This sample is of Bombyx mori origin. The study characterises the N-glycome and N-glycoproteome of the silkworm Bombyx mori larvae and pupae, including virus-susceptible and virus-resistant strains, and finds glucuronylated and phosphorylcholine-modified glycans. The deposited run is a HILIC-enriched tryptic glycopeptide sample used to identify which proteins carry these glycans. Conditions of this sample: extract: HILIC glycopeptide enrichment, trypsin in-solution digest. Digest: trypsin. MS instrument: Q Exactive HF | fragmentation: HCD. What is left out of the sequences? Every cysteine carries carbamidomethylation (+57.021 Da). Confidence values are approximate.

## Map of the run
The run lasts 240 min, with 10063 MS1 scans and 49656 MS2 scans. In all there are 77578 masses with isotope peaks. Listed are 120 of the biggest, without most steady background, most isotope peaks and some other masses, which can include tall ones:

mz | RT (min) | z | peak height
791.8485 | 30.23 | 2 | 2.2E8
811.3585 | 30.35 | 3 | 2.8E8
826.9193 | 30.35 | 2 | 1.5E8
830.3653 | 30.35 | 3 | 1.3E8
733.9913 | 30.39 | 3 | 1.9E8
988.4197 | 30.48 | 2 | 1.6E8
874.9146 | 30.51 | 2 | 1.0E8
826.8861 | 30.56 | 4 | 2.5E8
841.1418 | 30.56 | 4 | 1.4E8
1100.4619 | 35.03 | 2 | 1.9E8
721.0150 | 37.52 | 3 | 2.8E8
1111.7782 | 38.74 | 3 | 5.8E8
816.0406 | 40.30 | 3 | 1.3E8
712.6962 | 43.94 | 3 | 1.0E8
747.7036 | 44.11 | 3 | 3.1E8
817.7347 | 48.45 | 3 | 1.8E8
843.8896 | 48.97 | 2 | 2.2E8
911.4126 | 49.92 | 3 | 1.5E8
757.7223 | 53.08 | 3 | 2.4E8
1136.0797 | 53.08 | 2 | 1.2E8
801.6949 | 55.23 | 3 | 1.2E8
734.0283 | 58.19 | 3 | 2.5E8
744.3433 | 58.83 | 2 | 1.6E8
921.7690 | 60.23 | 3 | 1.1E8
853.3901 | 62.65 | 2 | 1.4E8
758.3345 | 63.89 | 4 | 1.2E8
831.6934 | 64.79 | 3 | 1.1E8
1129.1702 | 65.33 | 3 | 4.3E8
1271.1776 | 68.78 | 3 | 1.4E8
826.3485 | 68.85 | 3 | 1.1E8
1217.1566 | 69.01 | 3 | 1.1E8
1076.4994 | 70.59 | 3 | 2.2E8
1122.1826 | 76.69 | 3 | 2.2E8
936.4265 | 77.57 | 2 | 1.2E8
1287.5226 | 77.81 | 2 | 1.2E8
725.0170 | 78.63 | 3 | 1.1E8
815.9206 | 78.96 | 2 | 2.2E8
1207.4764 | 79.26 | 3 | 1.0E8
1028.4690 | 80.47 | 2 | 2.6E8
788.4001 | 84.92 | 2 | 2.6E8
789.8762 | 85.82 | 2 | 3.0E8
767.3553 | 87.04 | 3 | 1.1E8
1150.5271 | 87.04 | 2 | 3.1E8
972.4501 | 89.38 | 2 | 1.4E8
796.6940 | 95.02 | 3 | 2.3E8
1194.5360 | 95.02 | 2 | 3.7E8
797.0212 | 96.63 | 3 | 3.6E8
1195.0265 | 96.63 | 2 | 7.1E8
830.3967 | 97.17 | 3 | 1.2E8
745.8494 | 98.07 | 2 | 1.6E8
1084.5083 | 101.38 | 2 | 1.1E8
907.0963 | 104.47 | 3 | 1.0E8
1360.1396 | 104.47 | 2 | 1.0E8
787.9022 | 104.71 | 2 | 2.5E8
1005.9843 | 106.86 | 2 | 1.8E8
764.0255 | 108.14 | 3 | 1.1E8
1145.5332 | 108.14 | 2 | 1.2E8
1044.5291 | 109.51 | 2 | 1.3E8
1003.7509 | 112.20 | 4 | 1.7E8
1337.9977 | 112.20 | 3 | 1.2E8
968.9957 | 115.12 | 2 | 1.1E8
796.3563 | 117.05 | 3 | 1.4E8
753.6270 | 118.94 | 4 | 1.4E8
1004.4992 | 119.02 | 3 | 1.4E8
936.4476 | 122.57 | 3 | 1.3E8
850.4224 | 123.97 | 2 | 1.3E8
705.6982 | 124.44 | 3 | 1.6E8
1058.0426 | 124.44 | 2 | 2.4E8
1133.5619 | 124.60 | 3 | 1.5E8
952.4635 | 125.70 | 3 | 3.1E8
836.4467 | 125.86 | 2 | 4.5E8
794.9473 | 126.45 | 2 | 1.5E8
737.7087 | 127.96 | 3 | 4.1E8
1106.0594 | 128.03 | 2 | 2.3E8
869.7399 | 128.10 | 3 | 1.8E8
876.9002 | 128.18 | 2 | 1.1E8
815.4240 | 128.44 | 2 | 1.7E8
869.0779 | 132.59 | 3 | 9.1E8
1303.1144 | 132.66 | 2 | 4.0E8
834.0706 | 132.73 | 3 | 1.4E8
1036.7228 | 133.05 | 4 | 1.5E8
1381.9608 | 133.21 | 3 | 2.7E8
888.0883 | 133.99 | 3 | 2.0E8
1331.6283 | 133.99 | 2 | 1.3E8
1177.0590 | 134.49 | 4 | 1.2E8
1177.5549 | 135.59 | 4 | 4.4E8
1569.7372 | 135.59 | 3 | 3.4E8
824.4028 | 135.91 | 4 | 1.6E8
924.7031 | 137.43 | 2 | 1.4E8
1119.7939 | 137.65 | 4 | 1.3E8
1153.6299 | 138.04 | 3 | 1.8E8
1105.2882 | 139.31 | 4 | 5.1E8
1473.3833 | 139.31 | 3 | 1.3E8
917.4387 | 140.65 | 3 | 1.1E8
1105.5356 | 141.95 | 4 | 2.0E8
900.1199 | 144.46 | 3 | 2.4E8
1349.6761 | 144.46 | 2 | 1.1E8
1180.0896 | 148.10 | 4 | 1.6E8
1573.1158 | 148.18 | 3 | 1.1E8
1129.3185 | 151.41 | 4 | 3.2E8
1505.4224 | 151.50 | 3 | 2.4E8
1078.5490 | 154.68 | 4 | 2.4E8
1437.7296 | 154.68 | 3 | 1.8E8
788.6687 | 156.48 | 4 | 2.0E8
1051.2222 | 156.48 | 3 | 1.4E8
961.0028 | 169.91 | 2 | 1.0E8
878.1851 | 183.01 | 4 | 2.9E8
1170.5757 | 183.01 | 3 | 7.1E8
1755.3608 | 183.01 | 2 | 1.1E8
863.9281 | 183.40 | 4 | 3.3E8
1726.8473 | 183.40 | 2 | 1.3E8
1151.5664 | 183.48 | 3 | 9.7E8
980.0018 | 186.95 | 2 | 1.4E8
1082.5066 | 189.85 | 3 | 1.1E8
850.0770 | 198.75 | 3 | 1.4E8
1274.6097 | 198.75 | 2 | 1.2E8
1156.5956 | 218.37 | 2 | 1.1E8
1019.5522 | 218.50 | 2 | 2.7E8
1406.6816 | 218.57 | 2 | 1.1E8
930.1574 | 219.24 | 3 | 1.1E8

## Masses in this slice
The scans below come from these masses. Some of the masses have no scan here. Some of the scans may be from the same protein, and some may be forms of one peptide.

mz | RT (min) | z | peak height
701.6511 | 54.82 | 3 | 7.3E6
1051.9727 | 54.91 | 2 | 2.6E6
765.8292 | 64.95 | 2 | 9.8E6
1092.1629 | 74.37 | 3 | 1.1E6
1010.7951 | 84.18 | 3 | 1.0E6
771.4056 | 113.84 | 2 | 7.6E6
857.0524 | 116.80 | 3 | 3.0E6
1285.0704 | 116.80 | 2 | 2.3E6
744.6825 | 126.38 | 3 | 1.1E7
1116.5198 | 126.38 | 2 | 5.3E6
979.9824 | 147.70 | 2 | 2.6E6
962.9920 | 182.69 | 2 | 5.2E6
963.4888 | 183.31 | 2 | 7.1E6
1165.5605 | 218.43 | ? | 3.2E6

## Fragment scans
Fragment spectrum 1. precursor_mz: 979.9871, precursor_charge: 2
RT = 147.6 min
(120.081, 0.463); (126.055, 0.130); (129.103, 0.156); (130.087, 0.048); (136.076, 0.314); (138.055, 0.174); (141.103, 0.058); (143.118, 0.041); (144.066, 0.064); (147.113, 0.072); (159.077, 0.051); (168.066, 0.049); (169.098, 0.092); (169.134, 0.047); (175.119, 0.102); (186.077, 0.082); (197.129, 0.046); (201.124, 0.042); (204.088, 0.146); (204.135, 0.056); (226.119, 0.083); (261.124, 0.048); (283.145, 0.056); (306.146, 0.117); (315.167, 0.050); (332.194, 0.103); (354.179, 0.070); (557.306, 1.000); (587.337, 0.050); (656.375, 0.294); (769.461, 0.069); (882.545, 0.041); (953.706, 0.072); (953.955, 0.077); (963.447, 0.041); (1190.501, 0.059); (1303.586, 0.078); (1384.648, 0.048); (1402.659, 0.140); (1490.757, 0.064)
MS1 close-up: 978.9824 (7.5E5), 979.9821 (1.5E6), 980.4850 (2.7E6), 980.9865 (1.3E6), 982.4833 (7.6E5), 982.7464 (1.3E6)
Fragment assignments:
120.081,immonium F
129.103,y1-18
130.087,y1-17
136.076,immonium Y
147.113,y1
159.077,b2
169.134,internal-VP-28
197.129,internal-VP
204.135,y2
226.119,internal-PQ
306.146,b3
315.167,y3-17
332.194,y3
354.179,internal-PQQ
557.306,y5
656.375,y6
769.461,y7
882.545,y8
1190.501,b11
1303.586,b12
1384.648,b13-18
1402.659,b13
1490.757,y14
Sequence: SAFYSSDGDFLIVPQQGK
ID confidence: 99%
Not ruled out: nothing close
Protein: Homogentisate 1,2-dioxygenase (101747176, A0A8R2AMS2)

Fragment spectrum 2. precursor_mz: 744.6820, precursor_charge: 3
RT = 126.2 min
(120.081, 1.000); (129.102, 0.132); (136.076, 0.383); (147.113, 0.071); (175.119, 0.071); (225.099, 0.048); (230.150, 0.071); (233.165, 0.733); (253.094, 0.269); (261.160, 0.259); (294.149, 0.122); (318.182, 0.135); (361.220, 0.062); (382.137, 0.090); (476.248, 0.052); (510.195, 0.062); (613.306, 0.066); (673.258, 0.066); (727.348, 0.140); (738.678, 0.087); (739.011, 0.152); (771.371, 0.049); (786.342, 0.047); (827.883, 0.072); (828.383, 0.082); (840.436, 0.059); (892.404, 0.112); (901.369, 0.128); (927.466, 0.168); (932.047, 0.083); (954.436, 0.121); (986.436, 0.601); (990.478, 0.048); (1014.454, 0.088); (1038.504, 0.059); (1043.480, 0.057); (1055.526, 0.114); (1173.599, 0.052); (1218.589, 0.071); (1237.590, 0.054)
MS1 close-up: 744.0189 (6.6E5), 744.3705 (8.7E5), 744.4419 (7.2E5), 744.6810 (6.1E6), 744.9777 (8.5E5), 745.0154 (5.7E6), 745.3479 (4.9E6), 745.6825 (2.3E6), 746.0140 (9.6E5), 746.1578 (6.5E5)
Fragment assignments:
136.076,immonium Y
175.119,y1
225.099,a2
253.094,b2
361.220,y3
382.137,b3
476.248,y4
510.195,b4
613.306,y5
673.258,b5
727.348,y6
738.678,precursor-18^3+
739.011,precursor-17^3+
786.342,b6
840.436,y7
901.369,b7
927.466,y8
990.478,y16^2+
1014.454,b8
1038.504,y9-17
1055.526,y9
1218.589,y10
Sequence: DHEQYIDLYQSINHDVSR
ID confidence: 99%
Not ruled out: nothing close
Protein: Nesprin-1 (A0A8R2LZE5)

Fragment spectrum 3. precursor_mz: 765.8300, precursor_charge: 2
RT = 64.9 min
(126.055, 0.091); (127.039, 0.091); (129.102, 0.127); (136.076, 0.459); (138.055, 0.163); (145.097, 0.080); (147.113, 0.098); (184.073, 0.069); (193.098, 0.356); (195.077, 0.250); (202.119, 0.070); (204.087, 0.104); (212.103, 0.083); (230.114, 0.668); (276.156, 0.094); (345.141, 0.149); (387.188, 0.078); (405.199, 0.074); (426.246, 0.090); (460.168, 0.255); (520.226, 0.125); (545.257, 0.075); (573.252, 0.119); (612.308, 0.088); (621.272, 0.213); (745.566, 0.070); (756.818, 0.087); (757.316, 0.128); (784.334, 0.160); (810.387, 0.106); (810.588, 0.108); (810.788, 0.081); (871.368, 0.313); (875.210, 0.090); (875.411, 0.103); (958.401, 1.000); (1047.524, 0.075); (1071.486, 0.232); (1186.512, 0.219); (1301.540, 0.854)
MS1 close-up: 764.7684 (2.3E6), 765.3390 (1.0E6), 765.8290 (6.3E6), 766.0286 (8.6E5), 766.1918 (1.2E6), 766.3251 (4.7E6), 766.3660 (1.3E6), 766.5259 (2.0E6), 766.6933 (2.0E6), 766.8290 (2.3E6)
Fragment assignments:
129.102,y1-18
136.076,immonium Y
147.113,y1
202.119,a2
212.103,b2-18
230.114,b2
276.156,y2
345.141,b3
387.188,y3-18
405.199,y3
460.168,b4
520.226,y4
545.257,a5
573.252,b5
621.272,y5
756.818,precursor-18^2+
757.316,precursor-17^2+
784.334,y6
871.368,y7
958.401,y8
1071.486,y9
1186.512,y10
1301.540,y11
Sequence: TQDDISSYTDEEK
ID confidence: 99%
Not ruled out: nothing close
Protein: Nesprin-1 (A0A8R2LZE5)

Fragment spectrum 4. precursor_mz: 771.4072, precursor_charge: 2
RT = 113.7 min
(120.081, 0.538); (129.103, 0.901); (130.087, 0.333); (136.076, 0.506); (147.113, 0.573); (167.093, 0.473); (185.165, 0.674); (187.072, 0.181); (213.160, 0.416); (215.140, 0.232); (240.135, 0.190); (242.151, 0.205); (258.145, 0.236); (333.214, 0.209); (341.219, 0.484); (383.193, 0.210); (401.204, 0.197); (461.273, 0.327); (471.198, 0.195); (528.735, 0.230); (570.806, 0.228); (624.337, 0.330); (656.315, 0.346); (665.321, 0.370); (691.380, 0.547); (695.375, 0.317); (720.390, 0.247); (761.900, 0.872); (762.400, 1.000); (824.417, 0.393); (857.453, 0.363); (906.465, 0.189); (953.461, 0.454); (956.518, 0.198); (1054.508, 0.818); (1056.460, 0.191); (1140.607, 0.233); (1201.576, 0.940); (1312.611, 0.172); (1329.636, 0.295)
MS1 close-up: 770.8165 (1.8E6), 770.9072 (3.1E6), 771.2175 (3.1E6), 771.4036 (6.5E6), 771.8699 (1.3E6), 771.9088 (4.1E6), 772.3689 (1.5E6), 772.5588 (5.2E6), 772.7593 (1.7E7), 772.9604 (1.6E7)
Fragment assignments:
120.081,immonium F
129.103,y1-18
130.087,y1-17
136.076,immonium Y
147.113,y1
185.165,a2
213.160,b2
240.135,internal-ASV-18
242.151,internal-LQ
258.145,internal-ASV
333.214,y3
341.219,b3
461.273,y5
624.337,y6
656.315,y12-18^2+
665.321,y12^2+
695.375,y7
762.400,precursor-18^2+
824.417,y8
953.461,y9
1054.508,y10
1201.576,y11
1312.611,y12-17
1329.636,y12
Sequence: VLQFTEEAYGASVK
ID confidence: 99%
Not ruled out: nothing close
Protein: Nesprin-1 (A0A8R2LZE5)

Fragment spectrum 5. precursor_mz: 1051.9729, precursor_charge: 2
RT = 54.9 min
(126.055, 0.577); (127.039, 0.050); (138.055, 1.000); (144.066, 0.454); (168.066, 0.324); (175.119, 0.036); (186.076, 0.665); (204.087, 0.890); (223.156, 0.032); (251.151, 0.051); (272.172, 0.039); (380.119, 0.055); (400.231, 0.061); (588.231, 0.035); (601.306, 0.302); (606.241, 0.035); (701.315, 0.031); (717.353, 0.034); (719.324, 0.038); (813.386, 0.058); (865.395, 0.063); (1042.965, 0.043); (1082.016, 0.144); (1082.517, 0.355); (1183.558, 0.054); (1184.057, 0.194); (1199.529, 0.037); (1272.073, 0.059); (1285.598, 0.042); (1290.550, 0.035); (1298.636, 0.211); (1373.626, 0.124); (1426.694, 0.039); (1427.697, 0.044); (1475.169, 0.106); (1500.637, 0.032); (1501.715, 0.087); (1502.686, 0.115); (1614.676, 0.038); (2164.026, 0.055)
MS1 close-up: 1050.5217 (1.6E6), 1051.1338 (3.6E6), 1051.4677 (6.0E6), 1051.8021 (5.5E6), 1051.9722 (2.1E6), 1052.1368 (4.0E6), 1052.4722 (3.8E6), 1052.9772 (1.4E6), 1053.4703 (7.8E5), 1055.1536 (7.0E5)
Fragment assignments:
175.119,y1
223.156,a2
251.151,b2
601.306,y5
813.386,y7
1042.965,precursor-18^2+
1199.529,y10
1290.550,b10
1500.637,y12
1614.676,y13
Sequence: HLTHNWDEQEPDPNQSR
ID confidence: 90%
Not ruled out: nothing close
Protein: Homogentisate 1,2-dioxygenase (101747176, A0A8R2AMS2)

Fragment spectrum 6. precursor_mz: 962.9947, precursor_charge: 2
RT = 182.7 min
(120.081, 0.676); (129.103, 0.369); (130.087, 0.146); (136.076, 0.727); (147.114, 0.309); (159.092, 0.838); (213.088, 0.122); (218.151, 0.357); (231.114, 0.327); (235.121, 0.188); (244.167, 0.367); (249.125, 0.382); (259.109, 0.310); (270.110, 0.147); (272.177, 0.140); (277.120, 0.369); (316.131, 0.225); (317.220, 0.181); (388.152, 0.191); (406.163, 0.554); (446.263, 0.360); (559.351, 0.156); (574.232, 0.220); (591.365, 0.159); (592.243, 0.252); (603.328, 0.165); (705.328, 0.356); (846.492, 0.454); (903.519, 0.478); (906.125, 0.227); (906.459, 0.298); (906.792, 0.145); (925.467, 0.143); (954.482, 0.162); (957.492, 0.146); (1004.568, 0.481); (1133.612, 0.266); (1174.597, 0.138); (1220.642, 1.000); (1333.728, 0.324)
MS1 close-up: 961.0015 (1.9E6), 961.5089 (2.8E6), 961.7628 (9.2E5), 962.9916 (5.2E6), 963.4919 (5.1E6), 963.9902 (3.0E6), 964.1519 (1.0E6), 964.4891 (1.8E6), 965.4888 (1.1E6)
Fragment assignments:
120.081,immonium F
129.103,y1-18
130.087,y1-17
147.114,y1
159.092,immonium W
218.151,y2
249.125,a2
259.109,b2-18
277.120,b2
316.131,internal-EW
317.220,y3
388.152,b3-18
406.163,b3
446.263,y4
559.351,y5
574.232,b4-18
592.243,b4
705.328,b5
846.492,y8
903.519,y9
1004.568,y10
1133.612,y11
1220.642,y12
1333.728,y13
Sequence: EFEWLSETGSSLIEVAK
ID confidence: 99%
Not ruled out: nothing close
Protein: Nesprin-1 (A0A8R2LZE5)

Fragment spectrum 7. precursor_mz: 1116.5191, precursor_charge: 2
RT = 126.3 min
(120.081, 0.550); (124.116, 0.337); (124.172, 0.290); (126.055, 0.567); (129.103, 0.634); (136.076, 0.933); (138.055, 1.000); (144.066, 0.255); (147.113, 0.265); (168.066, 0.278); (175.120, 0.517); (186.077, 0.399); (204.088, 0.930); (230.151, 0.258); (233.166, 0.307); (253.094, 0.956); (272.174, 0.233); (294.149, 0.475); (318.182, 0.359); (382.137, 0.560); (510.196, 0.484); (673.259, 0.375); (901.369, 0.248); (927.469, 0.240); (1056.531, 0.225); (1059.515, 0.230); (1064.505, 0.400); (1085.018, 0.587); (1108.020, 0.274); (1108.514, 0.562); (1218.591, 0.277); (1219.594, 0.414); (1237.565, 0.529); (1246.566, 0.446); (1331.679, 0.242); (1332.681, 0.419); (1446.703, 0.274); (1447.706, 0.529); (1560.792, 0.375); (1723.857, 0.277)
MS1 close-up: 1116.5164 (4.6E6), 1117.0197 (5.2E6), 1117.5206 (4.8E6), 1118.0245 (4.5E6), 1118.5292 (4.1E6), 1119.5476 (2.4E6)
The same neutral mass as scan 2, in a different charge state and at about the same time. Recurring here: that scan's b2, b3, b4, b5, b7, y1, y8 and y10.
Fragment assignments:
136.076,immonium Y
175.120,y1
253.094,b2
382.137,b3
510.196,b4
673.259,b5
901.369,b7
927.469,y8
1108.020,precursor-17^2+
1108.514,precursor-17^2+ iso1
1218.591,y10
1219.594,y10 iso1
1331.679,y11
1446.703,y12
Sequence: DHEQYIDLYQSINHDVSR
ID confidence: 99%
Not ruled out: nothing close
Protein: Nesprin-1 (A0A8R2LZE5)

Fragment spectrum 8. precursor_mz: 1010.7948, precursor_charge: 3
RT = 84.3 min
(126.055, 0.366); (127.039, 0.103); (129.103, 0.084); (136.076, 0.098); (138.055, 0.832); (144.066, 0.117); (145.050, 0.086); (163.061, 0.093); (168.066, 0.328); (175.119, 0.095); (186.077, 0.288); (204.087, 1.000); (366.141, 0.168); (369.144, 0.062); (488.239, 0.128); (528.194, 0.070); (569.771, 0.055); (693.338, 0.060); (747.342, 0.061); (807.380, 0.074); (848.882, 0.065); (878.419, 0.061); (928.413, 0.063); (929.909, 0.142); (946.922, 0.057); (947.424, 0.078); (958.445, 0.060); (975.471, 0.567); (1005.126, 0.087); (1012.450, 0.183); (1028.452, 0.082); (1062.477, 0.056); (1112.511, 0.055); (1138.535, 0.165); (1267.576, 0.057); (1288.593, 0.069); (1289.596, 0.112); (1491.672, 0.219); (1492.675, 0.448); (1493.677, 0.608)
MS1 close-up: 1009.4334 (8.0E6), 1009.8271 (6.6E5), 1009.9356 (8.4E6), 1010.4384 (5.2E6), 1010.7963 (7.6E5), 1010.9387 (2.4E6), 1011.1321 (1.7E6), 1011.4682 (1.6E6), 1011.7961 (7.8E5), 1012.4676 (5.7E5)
Fragment assignments:
136.076,immonium Y
175.119,y1
488.239,y9^2+
569.771,y10^2+
693.338,y6
807.380,y7
878.419,y8
946.922,b18^2+
947.424,b18^2+ iso1
958.445,y9-17
975.471,y9
1028.452,b19^2+
1062.477,y19^2+
1138.535,y10
1267.576,y11
Sequence: ASSENTFAVTNHSTTNTEYPANSSACIR
ID confidence: 90%
Not ruled out: nothing close
Protein: Collagen type IV alpha-3-binding protein (A0A8R2AII4)

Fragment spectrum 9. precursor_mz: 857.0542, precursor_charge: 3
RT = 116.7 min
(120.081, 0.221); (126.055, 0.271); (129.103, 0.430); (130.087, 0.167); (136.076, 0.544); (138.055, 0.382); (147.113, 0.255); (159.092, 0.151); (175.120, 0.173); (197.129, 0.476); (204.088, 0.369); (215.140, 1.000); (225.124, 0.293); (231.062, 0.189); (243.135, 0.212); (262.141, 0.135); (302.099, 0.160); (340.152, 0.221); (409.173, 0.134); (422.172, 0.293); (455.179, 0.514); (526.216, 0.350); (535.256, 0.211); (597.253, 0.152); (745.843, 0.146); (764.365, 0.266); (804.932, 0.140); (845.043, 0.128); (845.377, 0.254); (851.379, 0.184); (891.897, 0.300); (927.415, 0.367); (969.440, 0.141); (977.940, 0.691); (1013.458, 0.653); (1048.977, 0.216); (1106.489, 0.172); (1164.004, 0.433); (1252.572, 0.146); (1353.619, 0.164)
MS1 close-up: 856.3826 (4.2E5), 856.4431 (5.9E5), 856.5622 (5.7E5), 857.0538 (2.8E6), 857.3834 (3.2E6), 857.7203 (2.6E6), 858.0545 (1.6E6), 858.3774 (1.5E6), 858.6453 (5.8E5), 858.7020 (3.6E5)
Fragment assignments:
129.103,y1-18
130.087,y1-17
136.076,immonium Y
147.113,y1
215.140,a2
225.124,b2-18
231.062,internal-DD
243.135,b2
262.141,y2
302.099,internal-DDA
340.152,b3-18
422.172,y3
455.179,b4-18
526.216,b5-18
535.256,y4
597.253,b6-18
745.843,y12^2+
764.365,y6
851.379,precursor-17^3+
891.897,y14^2+
927.415,y15^2+
977.940,y16^2+
1013.458,y17^2+
1048.977,y18^2+
1106.489,y19^2+
1164.004,y20^2+
1252.572,y10
1353.619,y11
Sequence: ELDDAATAYEHTCTNLTQLCDK
ID confidence: 99%
Not ruled out: nothing close
Protein: Nesprin-1 (A0A8R2LZE5)

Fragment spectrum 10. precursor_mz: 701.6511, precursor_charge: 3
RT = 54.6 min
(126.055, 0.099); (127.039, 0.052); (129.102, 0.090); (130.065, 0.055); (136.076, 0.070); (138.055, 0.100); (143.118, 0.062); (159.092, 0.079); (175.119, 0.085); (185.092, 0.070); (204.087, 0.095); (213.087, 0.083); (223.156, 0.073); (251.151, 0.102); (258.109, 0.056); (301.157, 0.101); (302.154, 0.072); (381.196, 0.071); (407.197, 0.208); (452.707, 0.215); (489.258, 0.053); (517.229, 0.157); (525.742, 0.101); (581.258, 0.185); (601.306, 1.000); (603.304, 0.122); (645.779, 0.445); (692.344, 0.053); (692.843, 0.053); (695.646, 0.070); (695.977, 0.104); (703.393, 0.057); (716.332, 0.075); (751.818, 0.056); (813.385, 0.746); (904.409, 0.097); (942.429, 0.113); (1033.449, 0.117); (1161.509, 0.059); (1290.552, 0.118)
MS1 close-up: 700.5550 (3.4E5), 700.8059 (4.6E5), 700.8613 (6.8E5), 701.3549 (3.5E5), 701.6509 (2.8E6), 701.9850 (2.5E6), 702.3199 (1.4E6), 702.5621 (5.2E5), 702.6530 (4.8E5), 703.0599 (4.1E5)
Same neutral mass as scan 5, at another charge and at about the same time. The peaks in common include scan 5's b2, b10, y1, y5 and y7.
Fragment assignments:
159.092,immonium W
175.119,y1
185.092,internal-PD-28
213.087,internal-PD
223.156,a2
251.151,b2
258.109,internal-EQ
301.157,y5^2+
302.154,b5^2+
407.197,y7^2+
452.707,b7^2+
489.258,b4
517.229,b8^2+
581.258,b9^2+
601.306,y5
603.304,b5
645.779,b10^2+
695.646,precursor-18^3+
695.977,precursor-17^3+
716.332,y6
751.818,b12^2+
813.385,y7
904.409,b7
942.429,y8
1033.449,b8
1161.509,b9
1290.552,b10
Sequence: HLTHNWDEQEPDPNQSR
ID confidence: 99%
Not ruled out: nothing close
Protein: Homogentisate 1,2-dioxygenase (101747176, A0A8R2AMS2)

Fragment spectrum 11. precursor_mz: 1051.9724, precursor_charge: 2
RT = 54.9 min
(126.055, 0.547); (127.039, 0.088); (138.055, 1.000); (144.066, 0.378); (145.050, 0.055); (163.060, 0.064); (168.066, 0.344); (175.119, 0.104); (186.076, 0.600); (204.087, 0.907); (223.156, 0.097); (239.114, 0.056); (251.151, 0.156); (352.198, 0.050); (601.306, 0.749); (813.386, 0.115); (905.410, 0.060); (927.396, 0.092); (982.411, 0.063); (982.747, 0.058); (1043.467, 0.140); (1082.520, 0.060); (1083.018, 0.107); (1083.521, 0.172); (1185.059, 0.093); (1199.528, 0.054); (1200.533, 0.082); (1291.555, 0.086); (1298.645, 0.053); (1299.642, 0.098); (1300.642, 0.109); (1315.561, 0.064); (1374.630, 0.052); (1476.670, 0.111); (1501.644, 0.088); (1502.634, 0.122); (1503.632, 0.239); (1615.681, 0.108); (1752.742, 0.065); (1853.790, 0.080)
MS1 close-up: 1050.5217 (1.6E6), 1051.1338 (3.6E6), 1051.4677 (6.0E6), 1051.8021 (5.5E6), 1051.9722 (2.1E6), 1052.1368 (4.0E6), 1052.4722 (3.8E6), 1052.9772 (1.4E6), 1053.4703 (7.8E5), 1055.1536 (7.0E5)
The same precursor as scan 5 and at about the same time. Shared peaks include that scan's b2, y1, y5, y7 and y10.
Fragment assignments:
175.119,y1
223.156,a2
251.151,b2
352.198,b3
601.306,y5
813.386,y7
1199.528,y10
1502.634,b12
Sequence: HLTHNWDEQEPDPNQSR
ID confidence: 90%
Not ruled out: nothing close
Protein: Homogentisate 1,2-dioxygenase (101747176, A0A8R2AMS2)

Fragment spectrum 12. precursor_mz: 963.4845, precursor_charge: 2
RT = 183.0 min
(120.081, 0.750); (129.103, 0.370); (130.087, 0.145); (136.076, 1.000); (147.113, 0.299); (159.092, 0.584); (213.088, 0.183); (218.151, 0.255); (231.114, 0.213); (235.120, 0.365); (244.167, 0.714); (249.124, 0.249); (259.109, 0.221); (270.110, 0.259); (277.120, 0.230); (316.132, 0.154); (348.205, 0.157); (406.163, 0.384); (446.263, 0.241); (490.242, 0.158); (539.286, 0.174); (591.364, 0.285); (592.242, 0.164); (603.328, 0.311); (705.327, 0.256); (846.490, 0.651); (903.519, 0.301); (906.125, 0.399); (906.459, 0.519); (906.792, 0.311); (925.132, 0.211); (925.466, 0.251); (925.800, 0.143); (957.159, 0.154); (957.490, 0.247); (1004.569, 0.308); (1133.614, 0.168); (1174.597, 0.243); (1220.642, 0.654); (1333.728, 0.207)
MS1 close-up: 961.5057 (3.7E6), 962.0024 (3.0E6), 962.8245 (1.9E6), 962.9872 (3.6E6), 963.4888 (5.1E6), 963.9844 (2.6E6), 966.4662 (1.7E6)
Fragment assignments:
120.081,immonium F
129.103,y1-18
130.087,y1-17
147.113,y1
159.092,immonium W
218.151,y2
249.124,a2
259.109,b2-18
277.120,b2
316.132,internal-EW
406.163,b3
446.263,y4
592.242,b4
705.327,b5
846.490,y8
903.519,y9
1004.569,y10
1133.614,y11
1220.642,y12
1333.728,y13
Sequence: EFEWLSETGSSLIEVAK at M+1
ID confidence: 99%
Not ruled out: nothing close
Protein: Nesprin-1 (A0A8R2LZE5)

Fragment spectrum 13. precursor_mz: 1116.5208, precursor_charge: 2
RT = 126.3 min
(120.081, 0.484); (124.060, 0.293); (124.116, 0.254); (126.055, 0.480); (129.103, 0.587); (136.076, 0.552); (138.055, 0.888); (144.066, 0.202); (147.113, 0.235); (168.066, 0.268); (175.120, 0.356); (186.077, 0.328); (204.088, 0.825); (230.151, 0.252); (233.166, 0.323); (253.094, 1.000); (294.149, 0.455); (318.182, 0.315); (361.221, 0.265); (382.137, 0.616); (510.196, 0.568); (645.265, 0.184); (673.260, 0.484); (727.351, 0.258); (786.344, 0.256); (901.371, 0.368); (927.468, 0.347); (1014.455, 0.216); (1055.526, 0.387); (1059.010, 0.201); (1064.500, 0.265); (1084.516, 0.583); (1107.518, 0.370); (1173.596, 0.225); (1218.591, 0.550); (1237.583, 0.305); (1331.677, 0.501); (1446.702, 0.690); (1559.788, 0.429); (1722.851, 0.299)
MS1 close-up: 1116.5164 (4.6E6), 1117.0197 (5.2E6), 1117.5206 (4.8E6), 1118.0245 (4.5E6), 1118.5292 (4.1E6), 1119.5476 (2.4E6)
Same neutral mass as scan 2, at another charge and at about the same time. Shared peaks include scan 2's b7, b8, y1, y3, y6, y8, y9 and y10.
Fragment assignments:
136.076,immonium Y
175.120,y1
253.094,b2
361.221,y3
382.137,b3
510.196,b4
645.265,a5
673.260,b5
727.351,y6
786.344,b6
901.371,b7
927.468,y8
1014.455,b8
1055.526,y9
1059.010,y17^2+
1107.518,precursor-18^2+
1218.591,y10
1331.677,y11
1446.702,y12
1559.788,y13
1722.851,y14
Sequence: DHEQYIDLYQSINHDVSR
ID confidence: 99%
Not ruled out: nothing close
Protein: Nesprin-1 (A0A8R2LZE5)

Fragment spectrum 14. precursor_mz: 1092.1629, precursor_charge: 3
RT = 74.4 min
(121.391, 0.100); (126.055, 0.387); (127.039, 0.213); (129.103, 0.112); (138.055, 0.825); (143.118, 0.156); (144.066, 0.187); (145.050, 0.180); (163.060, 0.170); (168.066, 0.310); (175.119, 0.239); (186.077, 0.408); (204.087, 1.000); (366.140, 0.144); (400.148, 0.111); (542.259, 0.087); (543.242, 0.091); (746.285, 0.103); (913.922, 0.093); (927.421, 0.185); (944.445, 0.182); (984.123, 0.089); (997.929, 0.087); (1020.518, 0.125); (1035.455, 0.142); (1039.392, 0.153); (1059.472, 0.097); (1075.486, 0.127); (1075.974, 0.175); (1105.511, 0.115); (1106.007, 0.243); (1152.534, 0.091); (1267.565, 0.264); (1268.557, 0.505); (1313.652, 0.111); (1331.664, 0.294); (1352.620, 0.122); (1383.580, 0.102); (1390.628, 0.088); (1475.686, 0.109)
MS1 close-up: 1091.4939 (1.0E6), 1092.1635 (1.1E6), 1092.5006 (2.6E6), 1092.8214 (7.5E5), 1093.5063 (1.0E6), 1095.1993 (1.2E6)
Fragment assignments: none made
Sequence: no confident match

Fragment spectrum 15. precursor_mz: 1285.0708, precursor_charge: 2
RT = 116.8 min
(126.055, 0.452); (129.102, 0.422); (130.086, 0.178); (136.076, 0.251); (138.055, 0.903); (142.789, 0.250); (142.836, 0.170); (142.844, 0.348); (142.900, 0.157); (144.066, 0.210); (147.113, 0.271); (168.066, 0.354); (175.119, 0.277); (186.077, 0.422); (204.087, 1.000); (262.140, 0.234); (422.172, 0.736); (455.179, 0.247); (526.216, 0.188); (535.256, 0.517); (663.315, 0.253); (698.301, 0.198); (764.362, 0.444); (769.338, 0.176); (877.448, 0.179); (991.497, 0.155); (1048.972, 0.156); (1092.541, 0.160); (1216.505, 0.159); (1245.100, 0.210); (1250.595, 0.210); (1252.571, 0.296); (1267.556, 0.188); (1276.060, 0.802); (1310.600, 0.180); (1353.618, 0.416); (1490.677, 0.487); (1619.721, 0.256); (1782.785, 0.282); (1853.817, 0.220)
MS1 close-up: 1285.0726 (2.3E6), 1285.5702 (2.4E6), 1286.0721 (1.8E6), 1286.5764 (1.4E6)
The same neutral mass as scan 9, in a different charge state and at about the same time. The peaks in common include scan 9's y1, y2, y3, y4, y6, y10, y11 and y18^2+.
Fragment assignments:
129.102,y1-18
130.086,y1-17
136.076,immonium Y
147.113,y1
262.140,y2
422.172,y3
455.179,b4-18
526.216,b5-18
535.256,y4
663.315,y5
698.301,b7-18
764.362,y6
769.338,b8-18
877.448,y7
991.497,y8
1048.972,y18^2+
1092.541,y9
1216.505,b11
1252.571,y10
1276.060,precursor-18^2+
1353.618,y11
1490.677,y12
1619.721,y13
1782.785,y14
1853.817,y15
Sequence: ELDDAATAYEHTCTNLTQLCDK
ID confidence: 99%
Not ruled out: nothing close
Protein: Nesprin-1 (A0A8R2LZE5)

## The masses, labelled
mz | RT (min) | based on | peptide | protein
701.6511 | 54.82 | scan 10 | HLTHNWDEQEPDPNQSR | Homogentisate 1,2-dioxygenase (A0A8R2AMS2)
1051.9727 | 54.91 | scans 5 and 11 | HLTHNWDEQEPDPNQSR | Homogentisate 1,2-dioxygenase (A0A8R2AMS2)
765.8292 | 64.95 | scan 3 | TQDDISSYTDEEK | Nesprin-1 (A0A8R2LZE5)
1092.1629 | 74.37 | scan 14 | no label | -
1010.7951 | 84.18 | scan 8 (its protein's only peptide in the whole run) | ASSENTFAVTNHSTTNTEYPANSSACIR | Collagen type IV alpha-3-binding protein (A0A8R2AII4) (rests on one peptide)
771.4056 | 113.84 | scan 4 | VLQFTEEAYGASVK | Nesprin-1 (A0A8R2LZE5)
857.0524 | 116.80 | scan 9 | ELDDAATAYEHTCTNLTQLCDK | Nesprin-1 (A0A8R2LZE5)
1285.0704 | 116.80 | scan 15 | ELDDAATAYEHTCTNLTQLCDK | Nesprin-1 (A0A8R2LZE5)
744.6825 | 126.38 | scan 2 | DHEQYIDLYQSINHDVSR | Nesprin-1 (A0A8R2LZE5)
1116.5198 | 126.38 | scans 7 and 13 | DHEQYIDLYQSINHDVSR | Nesprin-1 (A0A8R2LZE5)
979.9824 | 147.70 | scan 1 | SAFYSSDGDFLIVPQQGK | Homogentisate 1,2-dioxygenase (A0A8R2AMS2)
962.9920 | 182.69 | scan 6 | EFEWLSETGSSLIEVAK | Nesprin-1 (A0A8R2LZE5)
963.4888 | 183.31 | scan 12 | EFEWLSETGSSLIEVAK at M+1 | Nesprin-1 (A0A8R2LZE5)
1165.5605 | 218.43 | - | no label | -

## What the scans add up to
- Scans 1, 5, 10 and 11: 2 peptides of Homogentisate 1,2-dioxygenase (101747176, A0A8R2AMS2). These scans cover residues 81-97 and 144-161 of its 438 residues.
- Scans 2, 3, 4, 6, 7, 9, 12, 13 and 15: 5 peptides of Nesprin-1 (A0A8R2LZE5). These scans cover residues 15023-15040, 15493-15514, 15874-15887, 15935-15947 and 16085-16101 of its 16960 residues.